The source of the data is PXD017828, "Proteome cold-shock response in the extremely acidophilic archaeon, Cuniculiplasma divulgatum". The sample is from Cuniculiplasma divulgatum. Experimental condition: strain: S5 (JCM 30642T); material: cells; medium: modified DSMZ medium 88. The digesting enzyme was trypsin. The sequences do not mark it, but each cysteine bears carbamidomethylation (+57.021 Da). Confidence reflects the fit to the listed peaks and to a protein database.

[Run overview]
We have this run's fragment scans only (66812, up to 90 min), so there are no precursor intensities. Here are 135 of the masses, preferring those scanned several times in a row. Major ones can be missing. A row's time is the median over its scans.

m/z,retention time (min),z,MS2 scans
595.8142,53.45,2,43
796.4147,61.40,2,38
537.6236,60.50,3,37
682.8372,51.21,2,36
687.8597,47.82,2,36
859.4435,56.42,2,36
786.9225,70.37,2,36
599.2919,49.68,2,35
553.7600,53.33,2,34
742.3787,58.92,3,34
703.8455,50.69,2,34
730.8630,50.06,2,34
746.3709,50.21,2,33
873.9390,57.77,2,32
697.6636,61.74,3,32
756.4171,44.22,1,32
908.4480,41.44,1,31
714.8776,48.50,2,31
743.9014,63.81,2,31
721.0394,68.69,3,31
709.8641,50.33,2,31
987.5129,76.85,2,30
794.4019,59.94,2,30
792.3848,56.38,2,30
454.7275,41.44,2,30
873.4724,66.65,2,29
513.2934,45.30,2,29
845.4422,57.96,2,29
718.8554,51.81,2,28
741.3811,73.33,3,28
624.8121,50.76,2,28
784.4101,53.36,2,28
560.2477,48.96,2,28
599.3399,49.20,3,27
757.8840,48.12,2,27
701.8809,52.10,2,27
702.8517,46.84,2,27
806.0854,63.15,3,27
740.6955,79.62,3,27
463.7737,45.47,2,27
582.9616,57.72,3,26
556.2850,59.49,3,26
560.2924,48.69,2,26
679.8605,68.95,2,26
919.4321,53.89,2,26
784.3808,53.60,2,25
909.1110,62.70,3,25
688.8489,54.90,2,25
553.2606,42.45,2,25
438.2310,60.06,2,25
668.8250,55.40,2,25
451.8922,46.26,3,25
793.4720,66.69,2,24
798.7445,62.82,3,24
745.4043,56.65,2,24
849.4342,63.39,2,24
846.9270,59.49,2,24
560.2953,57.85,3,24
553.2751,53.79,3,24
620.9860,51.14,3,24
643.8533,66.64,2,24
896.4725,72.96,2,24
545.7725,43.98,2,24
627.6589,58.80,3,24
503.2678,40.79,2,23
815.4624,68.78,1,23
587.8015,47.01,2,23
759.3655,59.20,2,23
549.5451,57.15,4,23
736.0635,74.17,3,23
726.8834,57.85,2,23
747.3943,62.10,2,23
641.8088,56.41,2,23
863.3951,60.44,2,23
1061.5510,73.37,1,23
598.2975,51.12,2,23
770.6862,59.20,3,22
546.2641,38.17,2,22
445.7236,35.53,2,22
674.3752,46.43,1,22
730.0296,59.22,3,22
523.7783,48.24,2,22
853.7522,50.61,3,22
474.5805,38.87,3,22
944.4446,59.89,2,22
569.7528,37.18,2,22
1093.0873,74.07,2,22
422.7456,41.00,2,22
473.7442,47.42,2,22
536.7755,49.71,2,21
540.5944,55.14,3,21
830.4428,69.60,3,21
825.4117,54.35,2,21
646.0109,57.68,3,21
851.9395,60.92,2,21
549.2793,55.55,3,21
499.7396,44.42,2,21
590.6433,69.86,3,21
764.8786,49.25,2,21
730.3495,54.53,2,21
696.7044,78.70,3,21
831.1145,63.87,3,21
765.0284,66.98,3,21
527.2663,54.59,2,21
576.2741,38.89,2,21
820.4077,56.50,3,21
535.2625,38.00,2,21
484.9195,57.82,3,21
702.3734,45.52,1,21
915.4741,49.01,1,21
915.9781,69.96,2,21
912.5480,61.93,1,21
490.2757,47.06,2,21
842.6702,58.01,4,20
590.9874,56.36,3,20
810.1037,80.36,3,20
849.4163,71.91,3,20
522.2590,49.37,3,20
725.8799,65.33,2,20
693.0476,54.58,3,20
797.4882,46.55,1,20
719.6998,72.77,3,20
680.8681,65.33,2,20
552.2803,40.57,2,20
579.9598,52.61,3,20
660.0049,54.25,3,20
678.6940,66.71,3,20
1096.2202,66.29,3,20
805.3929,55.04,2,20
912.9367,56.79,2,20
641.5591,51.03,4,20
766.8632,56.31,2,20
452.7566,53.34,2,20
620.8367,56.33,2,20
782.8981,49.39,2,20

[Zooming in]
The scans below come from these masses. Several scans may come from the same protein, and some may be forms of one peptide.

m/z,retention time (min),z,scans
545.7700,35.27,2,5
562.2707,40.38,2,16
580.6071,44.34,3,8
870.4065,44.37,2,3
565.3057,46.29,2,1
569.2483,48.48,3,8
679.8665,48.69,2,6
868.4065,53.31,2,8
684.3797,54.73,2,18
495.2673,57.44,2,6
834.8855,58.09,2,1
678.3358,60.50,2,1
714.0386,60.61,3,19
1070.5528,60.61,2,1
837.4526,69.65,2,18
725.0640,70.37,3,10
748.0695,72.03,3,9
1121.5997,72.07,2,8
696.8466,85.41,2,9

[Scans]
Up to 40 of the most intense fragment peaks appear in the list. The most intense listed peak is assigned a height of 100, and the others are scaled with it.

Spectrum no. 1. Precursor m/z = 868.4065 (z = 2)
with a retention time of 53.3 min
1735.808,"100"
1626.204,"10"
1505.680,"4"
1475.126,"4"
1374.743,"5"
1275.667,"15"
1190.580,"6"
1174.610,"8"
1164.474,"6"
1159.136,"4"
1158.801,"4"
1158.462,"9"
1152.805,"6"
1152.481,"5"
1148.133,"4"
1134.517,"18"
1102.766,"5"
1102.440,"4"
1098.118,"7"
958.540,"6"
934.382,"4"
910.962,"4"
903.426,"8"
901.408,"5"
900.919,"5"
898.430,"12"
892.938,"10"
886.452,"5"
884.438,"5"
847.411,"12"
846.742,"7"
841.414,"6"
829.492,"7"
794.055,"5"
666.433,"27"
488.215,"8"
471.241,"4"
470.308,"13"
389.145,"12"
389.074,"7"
Hits:
1) EALDGFASDVEPQTEK: 60%
2) something else: 40%
From: ABC2-1 family ABC transporter ATPase (CPM_0171, A0A1N5SFG2), if the peptide is right
Fragment matches: [(1134.517, "b_11"), (1735.808, "precursor")]

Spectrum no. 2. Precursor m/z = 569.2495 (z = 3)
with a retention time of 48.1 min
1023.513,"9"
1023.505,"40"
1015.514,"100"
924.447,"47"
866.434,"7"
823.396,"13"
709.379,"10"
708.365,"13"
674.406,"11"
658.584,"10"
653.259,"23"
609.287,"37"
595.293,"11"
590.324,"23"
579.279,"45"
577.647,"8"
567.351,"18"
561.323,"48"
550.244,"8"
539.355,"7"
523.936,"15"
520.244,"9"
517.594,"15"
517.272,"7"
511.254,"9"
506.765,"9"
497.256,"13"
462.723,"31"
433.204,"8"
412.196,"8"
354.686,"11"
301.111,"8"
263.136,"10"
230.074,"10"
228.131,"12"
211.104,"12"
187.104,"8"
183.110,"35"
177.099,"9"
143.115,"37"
Hits: no reliable match

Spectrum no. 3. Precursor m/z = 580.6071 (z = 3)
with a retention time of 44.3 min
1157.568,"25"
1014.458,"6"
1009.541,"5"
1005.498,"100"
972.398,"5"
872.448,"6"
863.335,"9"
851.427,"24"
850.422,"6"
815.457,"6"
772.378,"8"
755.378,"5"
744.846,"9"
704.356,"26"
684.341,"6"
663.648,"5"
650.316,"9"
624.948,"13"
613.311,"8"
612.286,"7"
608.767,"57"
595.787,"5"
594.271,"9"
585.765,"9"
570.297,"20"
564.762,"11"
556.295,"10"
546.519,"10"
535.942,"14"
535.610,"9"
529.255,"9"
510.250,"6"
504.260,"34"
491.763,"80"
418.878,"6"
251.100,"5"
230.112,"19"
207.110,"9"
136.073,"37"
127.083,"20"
Hits:
1) YAQQHVEEAATYAMK: 60%
2) something else: 40%
From: 1,4-dihydroxy-6-naphtoate synthase (mqnD, A0A1N5WBY1), if the peptide is right
Fragment matches: [(613.311, "y_5"), (684.341, "y_6"), (755.378, "y_7"), (744.846, "y_13-NH3++"), (207.110, "a_2"), (136.073, "immonium Y")]

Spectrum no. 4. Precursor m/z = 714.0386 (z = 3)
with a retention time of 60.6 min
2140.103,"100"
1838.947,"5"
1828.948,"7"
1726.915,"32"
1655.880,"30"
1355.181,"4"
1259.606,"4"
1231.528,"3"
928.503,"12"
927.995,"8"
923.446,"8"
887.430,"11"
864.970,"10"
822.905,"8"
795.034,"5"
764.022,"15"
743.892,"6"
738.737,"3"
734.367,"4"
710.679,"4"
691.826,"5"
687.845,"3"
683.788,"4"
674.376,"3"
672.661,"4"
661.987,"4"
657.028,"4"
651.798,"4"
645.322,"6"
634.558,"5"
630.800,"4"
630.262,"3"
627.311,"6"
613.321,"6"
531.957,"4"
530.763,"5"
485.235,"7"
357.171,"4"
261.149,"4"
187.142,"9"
Hits:
1) GDIQAGIIIHDEQLTFQNK: 60%
2) something else: 40%
From: 1,4-dihydroxy-6-naphtoate synthase (mqnD, A0A1N5WBY1), if the peptide is right
Fragment matches: [(1259.606, "y_10"), (1655.880, "y_14"), (1726.915, "y_15"), (927.995, "y_16++"), (485.235, "b_5"), (2140.103, "precursor"), (928.503, "y_16++ M+1")]

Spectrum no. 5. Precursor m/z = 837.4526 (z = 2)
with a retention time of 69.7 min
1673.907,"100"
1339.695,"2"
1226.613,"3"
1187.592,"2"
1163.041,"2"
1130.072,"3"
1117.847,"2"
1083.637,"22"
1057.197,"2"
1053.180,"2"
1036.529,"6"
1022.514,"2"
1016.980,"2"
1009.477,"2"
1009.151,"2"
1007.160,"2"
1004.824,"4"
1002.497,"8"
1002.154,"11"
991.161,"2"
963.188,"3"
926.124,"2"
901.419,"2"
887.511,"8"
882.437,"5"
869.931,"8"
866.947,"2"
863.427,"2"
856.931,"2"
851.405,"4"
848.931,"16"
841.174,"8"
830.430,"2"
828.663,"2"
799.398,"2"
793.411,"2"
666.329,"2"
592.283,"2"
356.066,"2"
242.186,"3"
Hits:
1) AYAGDLPVPLGFNAIR: 60%
2) something else: 40%
From: 1,4-dihydroxy-6-naphtoate synthase (mqnD, A0A1N5WBY1), if the peptide is right
Fragment matches: [(887.511, "y_8"), (1083.637, "y_10"), (793.411, "y_15-NH3++"), (1036.529, "b_11-H2O"), (1673.907, "precursor")]

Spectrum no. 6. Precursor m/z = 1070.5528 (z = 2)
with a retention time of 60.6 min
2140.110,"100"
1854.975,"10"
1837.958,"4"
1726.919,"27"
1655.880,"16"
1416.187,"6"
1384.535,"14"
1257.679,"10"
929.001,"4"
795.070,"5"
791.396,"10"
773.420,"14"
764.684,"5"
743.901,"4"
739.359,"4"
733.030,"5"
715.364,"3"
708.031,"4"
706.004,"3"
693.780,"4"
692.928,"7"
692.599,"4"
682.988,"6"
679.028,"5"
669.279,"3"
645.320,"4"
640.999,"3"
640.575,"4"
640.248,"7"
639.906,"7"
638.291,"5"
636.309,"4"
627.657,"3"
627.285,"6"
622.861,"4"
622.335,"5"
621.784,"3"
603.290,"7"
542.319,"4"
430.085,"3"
Hits:
1) GDIQAGIIIHDEQLTFQNK: 60%
2) something else: 40%
From: 1,4-dihydroxy-6-naphtoate synthase (mqnD, A0A1N5WBY1), if the peptide is right
Fragment matches: [(1655.880, "y_14"), (1726.919, "y_15"), (1854.975, "y_16"), (621.784, "y_10-NH3++"), (1837.958, "y_16-NH3"), (2140.110, "precursor")]

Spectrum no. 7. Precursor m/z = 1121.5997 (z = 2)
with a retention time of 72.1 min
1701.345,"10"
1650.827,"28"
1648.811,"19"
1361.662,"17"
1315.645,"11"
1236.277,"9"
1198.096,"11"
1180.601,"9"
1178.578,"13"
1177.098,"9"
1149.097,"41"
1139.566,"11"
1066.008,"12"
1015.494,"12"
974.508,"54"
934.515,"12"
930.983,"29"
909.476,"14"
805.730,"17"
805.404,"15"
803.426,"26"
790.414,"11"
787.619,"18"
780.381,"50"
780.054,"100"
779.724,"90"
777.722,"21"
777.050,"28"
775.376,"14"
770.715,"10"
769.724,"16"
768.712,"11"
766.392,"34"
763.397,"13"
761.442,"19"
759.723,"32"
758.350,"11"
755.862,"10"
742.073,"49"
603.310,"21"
Hits:
1) IGALIETPEPYAALTVEEAVR: 60%
2) something else: 40%
From: ABC2-1 family ABC transporter ATPase (CPM_0171, A0A1N5SFG2), if the peptide is right
Fragment matches: [(603.310, "y_5"), (803.426, "y_7")]

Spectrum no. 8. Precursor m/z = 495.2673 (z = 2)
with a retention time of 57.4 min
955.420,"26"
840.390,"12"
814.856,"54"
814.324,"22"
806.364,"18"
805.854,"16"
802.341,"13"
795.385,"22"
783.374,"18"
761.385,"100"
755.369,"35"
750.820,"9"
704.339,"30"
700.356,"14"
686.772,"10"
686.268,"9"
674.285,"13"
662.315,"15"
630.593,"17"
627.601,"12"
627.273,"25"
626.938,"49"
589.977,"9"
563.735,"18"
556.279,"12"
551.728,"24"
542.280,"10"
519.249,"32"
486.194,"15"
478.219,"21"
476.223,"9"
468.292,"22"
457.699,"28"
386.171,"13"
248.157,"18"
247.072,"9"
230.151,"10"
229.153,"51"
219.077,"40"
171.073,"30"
Hits:
1) ALQEGYVPI: 35%
2) something else: 65%
From: DrsE family protein (CPM_0452, A0A1N5T7A8), if the peptide is right
Fragment matches: [(229.153, "y_2"), (662.315, "b_6"), (761.385, "b_7")]

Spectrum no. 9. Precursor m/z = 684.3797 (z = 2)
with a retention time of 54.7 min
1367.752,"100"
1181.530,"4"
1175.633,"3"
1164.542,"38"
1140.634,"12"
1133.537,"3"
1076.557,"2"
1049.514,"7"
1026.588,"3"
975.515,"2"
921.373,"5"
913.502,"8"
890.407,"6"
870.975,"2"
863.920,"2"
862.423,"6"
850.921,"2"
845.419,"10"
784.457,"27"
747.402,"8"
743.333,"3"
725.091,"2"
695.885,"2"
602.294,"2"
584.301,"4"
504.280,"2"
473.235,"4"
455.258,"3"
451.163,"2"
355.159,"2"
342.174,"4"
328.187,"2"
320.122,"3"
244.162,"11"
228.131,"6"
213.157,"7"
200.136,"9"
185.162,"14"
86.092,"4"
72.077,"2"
Hits:
1) NINLEPAGEVLAK: 90%
From: DrsE family protein (CPM_0452, A0A1N5T7A8)
Fragment matches: [(784.457, "y_8"), (913.502, "y_9"), (1026.588, "y_10"), (1140.634, "y_11"), (228.131, "b_2"), (342.174, "b_3"), (455.258, "b_4"), (584.301, "b_5"), (200.136, "a_2"), (1367.752, "precursor"), (355.159, "int. EPAG")]

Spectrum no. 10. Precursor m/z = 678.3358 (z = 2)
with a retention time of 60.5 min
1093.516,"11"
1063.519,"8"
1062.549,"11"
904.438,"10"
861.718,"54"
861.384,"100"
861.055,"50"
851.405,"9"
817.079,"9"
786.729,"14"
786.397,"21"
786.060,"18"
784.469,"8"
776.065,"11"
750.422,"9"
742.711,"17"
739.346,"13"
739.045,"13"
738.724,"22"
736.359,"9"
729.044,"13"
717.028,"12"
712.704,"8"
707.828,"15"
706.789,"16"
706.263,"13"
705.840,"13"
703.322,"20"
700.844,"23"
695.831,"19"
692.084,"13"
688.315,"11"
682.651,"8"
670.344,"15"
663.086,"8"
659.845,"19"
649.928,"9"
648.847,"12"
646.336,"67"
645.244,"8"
Hits:
1) VYLEDFEIGDR: 90%
From: Formylglycine-generating sulfatase family enzyme (CPM_0540, A0A1N5TGR8)
Fragment matches: [(736.359, "y_6"), (851.405, "y_7"), (1093.516, "y_9")]

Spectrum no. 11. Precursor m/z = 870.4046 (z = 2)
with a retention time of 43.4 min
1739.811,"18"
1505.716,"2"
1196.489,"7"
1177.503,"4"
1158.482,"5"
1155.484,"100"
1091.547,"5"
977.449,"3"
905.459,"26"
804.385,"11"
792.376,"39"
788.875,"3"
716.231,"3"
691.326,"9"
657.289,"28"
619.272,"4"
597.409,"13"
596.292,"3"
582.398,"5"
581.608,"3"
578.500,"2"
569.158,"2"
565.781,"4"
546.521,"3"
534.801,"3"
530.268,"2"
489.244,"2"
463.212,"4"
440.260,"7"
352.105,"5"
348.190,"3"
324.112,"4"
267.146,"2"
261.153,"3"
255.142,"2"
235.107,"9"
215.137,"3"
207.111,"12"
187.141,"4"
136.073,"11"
Hits:
1) YAQQHVEEAATYAMK: 60%
2) something else: 40%
From: 1,4-dihydroxy-6-naphtoate synthase (mqnD, A0A1N5WBY1), if the peptide is right
Fragment matches: [(1505.716, "y_13"), (788.875, "y_14++"), (235.107, "b_2"), (207.111, "a_2"), (1739.811, "precursor"), (136.073, "immonium Y")]

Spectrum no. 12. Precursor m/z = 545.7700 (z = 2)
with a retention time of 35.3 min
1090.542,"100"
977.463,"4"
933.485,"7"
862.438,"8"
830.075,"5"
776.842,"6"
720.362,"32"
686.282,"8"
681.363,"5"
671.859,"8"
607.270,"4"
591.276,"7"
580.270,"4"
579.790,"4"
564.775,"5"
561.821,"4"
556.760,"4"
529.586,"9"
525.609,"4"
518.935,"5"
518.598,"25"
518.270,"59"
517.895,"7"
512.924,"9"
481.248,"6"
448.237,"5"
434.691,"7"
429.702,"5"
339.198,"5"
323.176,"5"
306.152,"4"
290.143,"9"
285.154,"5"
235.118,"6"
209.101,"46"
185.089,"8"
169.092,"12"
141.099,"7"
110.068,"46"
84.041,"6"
Hits:
1) LSEDIKDDR: 90%
From: Dephospho-CoA kinase (CPM_1379, A0A1N5VJK8)
Fragment matches: [(290.143, "y_2"), (977.463, "y_8"), (1090.542, "precursor")]

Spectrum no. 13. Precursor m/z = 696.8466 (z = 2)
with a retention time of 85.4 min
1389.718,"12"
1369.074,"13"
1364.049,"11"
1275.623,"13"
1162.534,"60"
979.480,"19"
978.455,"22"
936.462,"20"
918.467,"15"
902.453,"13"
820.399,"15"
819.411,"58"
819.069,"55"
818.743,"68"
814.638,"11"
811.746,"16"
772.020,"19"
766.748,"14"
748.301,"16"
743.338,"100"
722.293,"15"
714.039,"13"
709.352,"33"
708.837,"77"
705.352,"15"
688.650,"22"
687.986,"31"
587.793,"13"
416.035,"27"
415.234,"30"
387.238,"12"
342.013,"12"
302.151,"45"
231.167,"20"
Hits:
1) MGLLPEFNMEIV: 90%
From: 1,4-dihydroxy-6-naphtoate synthase (mqnD, A0A1N5WBY1)
Fragment matches: [(231.167, "y_2"), (978.455, "y_8"), (302.151, "b_3"), (415.234, "b_4"), (902.453, "b_8"), (1162.534, "b_10"), (1275.623, "b_11"), (387.238, "a_4")]

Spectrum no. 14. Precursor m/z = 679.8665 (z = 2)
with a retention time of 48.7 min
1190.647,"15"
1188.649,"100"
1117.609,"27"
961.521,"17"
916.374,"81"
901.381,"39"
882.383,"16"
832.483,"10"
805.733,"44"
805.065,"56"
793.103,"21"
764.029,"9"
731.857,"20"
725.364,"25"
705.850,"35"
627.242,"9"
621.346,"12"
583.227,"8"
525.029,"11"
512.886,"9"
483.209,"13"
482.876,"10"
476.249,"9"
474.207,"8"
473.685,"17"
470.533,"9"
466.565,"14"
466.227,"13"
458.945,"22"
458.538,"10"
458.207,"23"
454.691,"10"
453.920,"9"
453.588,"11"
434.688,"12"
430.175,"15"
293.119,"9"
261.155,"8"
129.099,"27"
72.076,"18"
Hits: not identified

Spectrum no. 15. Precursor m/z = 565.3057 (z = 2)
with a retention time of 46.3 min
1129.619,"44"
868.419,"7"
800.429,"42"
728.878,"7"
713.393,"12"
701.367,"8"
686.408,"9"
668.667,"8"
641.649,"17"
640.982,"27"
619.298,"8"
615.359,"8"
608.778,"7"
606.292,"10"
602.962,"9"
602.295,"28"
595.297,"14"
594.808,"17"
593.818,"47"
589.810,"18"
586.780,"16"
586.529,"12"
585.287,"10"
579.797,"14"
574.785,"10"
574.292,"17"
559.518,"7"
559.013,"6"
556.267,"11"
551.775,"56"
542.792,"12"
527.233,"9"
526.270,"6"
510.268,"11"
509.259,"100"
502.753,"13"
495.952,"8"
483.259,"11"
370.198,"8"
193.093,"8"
Hits: none found

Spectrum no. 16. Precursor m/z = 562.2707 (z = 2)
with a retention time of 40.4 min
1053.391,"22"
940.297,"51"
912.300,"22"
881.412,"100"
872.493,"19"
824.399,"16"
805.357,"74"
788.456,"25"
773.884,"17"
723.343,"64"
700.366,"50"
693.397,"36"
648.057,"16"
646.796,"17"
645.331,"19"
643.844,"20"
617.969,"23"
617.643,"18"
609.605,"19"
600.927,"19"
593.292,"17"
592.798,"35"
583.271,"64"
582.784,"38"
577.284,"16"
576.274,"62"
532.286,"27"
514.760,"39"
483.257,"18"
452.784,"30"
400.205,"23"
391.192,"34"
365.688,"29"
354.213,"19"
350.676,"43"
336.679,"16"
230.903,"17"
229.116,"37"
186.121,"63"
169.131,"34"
Hits:
1) EIGTFANSER: 99%
From: Dephospho-CoA kinase (CPM_1379, A0A1N5VJK8)
Fragment matches: [(391.192, "y_3"), (576.274, "y_5"), (723.343, "y_6"), (881.412, "y_8")]

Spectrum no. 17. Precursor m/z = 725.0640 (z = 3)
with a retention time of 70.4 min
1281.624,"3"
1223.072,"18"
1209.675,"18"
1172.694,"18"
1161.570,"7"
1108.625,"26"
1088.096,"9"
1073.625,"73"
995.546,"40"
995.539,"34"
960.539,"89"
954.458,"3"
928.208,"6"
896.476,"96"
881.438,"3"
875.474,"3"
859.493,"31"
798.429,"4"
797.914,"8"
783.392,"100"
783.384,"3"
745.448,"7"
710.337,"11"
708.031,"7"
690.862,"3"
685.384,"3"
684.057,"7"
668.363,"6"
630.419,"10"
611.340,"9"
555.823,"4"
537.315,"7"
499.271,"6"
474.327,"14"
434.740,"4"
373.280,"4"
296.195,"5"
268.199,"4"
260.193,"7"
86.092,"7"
Hits: unidentified

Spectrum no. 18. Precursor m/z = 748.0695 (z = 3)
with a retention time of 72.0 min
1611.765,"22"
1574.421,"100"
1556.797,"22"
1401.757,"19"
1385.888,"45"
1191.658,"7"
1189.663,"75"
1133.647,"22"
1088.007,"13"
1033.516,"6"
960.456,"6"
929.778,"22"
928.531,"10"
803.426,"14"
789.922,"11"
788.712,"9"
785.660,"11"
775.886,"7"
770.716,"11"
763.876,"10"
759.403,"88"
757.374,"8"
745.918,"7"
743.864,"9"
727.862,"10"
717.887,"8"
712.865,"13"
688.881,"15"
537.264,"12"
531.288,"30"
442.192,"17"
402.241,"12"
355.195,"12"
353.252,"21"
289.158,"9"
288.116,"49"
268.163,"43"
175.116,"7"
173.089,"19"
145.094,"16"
Hits:
1) IGALIETPEPYAALTVEEAVR: 60%
2) something else: 40%
From: ABC2-1 family ABC transporter ATPase (CPM_0171, A0A1N5SFG2), if the peptide is right
Fragment matches: [(175.116, "y_1"), (803.426, "y_7")]

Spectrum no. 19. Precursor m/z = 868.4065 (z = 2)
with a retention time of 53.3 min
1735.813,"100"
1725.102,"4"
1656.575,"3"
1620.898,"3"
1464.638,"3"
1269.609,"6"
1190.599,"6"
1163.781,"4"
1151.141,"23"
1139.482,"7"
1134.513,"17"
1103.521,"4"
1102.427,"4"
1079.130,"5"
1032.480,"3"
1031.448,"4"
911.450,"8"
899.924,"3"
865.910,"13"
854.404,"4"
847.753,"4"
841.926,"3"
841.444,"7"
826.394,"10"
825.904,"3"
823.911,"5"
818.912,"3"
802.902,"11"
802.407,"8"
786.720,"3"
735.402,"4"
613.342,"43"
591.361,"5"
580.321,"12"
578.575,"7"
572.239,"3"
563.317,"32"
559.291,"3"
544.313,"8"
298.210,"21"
Hits:
1) EALDGFASDVEPQTEK: 60%
2) something else: 40%
From: ABC2-1 family ABC transporter ATPase (CPM_0171, A0A1N5SFG2), if the peptide is right
Fragment matches: [(1032.480, "y_9"), (1103.521, "y_10"), (1134.513, "b_11"), (1735.813, "precursor")]

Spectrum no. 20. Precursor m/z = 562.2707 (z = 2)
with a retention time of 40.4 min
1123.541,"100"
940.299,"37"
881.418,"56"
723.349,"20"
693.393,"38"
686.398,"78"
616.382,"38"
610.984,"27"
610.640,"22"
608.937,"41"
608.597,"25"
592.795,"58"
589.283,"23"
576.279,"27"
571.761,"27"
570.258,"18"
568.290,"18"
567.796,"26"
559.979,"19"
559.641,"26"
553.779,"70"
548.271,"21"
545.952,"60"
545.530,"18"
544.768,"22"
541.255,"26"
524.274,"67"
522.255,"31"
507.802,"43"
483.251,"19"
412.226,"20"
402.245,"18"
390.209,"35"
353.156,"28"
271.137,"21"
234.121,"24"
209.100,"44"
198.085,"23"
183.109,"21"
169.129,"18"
The same precursor as scan 16 and at about the same time. The peaks in common include scan 16's y_5, y_6 and y_8.
Hits:
1) EIGTFANSER: 90%
From: Dephospho-CoA kinase (CPM_1379, A0A1N5VJK8)
Fragment matches: [(576.279, "y_5"), (723.349, "y_6"), (881.418, "y_8"), (548.271, "b_5"), (1123.541, "precursor")]

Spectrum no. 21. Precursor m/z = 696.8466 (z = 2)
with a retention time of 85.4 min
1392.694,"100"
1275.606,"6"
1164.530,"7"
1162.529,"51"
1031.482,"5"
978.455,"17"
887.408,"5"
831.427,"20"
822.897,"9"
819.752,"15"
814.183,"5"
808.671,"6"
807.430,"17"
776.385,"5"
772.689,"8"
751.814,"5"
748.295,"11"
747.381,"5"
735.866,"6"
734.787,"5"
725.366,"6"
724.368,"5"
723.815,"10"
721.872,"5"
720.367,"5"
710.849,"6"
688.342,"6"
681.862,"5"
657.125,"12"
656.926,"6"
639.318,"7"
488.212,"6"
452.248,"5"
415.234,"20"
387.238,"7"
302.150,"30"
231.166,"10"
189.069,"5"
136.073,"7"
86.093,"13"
Same precursor as scan 13 and at about the same time. Recurring here: that scan's b_3, b_4, b_10, b_11, y_2 and y_8.
Hits:
1) MGLLPEFNMEIV: 90%
From: 1,4-dihydroxy-6-naphtoate synthase (mqnD, A0A1N5WBY1)
Fragment matches: [(231.166, "y_2"), (978.455, "y_8"), (189.069, "b_2"), (302.150, "b_3"), (415.234, "b_4"), (1162.529, "b_10"), (1275.606, "b_11"), (387.238, "a_4"), (688.342, "precursor-NH3++"), (488.212, "int. PEFN"), (748.295, "int. PEFNME"), (86.093, "immonium L/I")]

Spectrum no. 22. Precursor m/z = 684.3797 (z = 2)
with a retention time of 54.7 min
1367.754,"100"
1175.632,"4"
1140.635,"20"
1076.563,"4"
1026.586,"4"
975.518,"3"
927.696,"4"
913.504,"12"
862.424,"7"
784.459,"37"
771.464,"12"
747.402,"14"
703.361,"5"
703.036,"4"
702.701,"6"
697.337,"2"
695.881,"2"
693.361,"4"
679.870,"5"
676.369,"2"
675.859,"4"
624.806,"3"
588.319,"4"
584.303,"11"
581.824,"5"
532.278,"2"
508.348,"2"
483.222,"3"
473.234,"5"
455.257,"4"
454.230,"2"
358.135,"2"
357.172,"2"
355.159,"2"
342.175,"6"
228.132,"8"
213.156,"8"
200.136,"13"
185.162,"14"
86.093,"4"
Same precursor as scan 9 and at about the same time. The peaks in common include that scan's b_2, b_3, b_4, b_5, y_8, y_9, y_10 and y_11.
Hits:
1) NINLEPAGEVLAK: 90%
From: DrsE family protein (CPM_0452, A0A1N5T7A8)
Fragment matches: [(784.459, "y_8"), (913.504, "y_9"), (1026.586, "y_10"), (1140.635, "y_11"), (228.132, "b_2"), (342.175, "b_3"), (455.257, "b_4"), (584.303, "b_5"), (200.136, "a_2"), (675.859, "precursor-NH3++"), (1367.754, "precursor"), (355.159, "int. EPAG"), (454.230, "int. NLEP")]

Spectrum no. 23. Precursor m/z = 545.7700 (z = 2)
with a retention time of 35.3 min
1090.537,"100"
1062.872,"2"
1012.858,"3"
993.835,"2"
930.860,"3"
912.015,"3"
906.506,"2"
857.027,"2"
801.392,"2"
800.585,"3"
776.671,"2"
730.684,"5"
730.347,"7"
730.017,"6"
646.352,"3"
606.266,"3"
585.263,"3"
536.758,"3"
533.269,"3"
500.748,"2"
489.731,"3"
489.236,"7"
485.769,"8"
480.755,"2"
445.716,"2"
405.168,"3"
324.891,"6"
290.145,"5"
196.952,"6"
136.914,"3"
Hits:
1) LSEDIKDDR: 90%
From: Dephospho-CoA kinase (CPM_1379, A0A1N5VJK8)
Fragment matches: [(290.145, "y_2"), (405.168, "y_3"), (533.269, "y_4"), (646.352, "y_5"), (445.716, "y_7++"), (489.236, "y_8++"), (801.392, "b_7"), (536.758, "precursor-H2O++"), (1090.537, "precursor")]

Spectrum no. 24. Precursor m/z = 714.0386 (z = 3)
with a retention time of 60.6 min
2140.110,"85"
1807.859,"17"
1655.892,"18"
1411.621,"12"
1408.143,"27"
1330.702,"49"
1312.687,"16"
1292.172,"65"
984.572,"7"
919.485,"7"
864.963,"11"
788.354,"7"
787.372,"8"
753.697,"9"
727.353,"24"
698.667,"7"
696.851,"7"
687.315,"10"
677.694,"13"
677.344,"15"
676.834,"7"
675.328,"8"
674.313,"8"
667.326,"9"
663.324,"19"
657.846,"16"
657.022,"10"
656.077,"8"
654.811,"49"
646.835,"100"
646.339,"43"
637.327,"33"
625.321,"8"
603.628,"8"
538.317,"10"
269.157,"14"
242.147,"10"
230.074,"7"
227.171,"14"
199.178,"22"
Hits:
1) GDIQAGIIIHDEQLTFQNK: 60%
2) something else: 40%
From: 1,4-dihydroxy-6-naphtoate synthase (mqnD, A0A1N5WBY1), if the peptide is right
Fragment matches: [(637.327, "y_5"), (1655.892, "y_14"), (919.485, "y_16-NH3++"), (2140.110, "precursor")]

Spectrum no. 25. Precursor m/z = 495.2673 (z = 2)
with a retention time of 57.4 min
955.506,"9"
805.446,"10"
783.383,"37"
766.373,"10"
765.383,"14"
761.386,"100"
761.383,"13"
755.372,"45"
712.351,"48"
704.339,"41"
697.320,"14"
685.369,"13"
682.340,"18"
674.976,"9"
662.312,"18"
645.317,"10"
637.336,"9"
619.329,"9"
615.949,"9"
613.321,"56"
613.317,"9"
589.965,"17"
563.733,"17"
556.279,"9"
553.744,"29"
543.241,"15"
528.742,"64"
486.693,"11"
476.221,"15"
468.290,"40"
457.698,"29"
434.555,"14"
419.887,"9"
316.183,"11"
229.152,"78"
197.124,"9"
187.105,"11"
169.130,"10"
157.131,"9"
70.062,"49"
Hits:
1) ALQEGYVPI: 45%
2) something else: 55%
From: DrsE family protein (CPM_0452, A0A1N5T7A8), if the peptide is right
Fragment matches: [(229.152, "y_2"), (662.312, "b_6"), (761.383, "b_7"), (157.131, "a_2")]

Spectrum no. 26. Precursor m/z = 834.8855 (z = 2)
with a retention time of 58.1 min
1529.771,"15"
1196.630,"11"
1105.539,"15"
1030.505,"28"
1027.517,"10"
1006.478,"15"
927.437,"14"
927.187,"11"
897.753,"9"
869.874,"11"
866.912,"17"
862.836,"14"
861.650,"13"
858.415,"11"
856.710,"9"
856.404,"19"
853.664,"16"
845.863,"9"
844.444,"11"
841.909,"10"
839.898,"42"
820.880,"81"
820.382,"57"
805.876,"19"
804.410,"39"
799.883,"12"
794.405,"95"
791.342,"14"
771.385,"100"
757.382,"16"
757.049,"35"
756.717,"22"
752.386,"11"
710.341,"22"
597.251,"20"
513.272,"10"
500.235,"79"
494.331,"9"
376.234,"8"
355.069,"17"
Hits: no confident match

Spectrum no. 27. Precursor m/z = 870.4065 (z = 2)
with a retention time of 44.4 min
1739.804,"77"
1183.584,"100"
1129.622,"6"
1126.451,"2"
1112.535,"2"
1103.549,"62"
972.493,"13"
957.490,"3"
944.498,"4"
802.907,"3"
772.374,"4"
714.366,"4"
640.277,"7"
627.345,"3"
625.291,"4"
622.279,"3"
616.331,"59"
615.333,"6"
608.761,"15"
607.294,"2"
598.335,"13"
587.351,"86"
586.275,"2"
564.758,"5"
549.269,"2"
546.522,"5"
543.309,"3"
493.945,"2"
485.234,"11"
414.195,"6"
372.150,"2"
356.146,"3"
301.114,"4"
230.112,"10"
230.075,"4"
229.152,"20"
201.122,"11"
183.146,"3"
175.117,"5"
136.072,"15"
Hits:
1) YAQQHVEEAATYAMK: 60%
2) something else: 40%
From: 1,4-dihydroxy-6-naphtoate synthase (mqnD, A0A1N5WBY1), if the peptide is right
Fragment matches: [(1112.535, "y_10"), (625.291, "y_11++"), (1739.804, "precursor")]

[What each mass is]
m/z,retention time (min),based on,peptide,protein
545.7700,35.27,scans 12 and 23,LSEDIKDDR,Dephospho-CoA kinase (A0A1N5VJK8)
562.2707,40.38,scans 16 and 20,EIGTFANSER,Dephospho-CoA kinase (A0A1N5VJK8)
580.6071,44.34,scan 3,YAQQHVEEAATYAMK (uncertain),"mqnD, if the peptide is right"
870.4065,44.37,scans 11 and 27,YAQQHVEEAATYAMK (uncertain),"mqnD, if the peptide is right"
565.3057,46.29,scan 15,no label,-
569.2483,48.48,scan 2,no label,-
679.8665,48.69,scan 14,no label,-
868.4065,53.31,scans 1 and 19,EALDGFASDVEPQTEK (uncertain),"ABC2-1 family ABC transporter ATPase (A0A1N5SFG2), if the peptide is right"
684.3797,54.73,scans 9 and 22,NINLEPAGEVLAK,DrsE family protein (A0A1N5T7A8)
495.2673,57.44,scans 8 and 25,ALQEGYVPI (only a guess),"DrsE family protein (A0A1N5T7A8), if the peptide is right"
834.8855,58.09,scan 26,no label,-
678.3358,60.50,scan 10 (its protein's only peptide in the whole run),VYLEDFEIGDR,Formylglycine-generating sulfatase family enzyme (A0A1N5TGR8) (rests on one peptide)
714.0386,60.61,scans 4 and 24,GDIQAGIIIHDEQLTFQNK (uncertain),"mqnD, if the peptide is right"
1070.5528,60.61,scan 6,GDIQAGIIIHDEQLTFQNK (uncertain),"mqnD, if the peptide is right"
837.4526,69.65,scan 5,AYAGDLPVPLGFNAIR (uncertain),"mqnD, if the peptide is right"
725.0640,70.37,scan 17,no label,-
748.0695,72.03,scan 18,IGALIETPEPYAALTVEEAVR (uncertain),"ABC2-1 family ABC transporter ATPase (A0A1N5SFG2), if the peptide is right"
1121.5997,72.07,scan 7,IGALIETPEPYAALTVEEAVR (uncertain),"ABC2-1 family ABC transporter ATPase (A0A1N5SFG2), if the peptide is right"
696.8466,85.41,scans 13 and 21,MGLLPEFNMEIV,mqnD

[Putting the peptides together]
- Scans 12, 16, 20 and 23: 2 peptides of Dephospho-CoA kinase (CPM_1379, A0A1N5VJK8). These scans cover residues 53-62 and 74-82 of its 185 residues.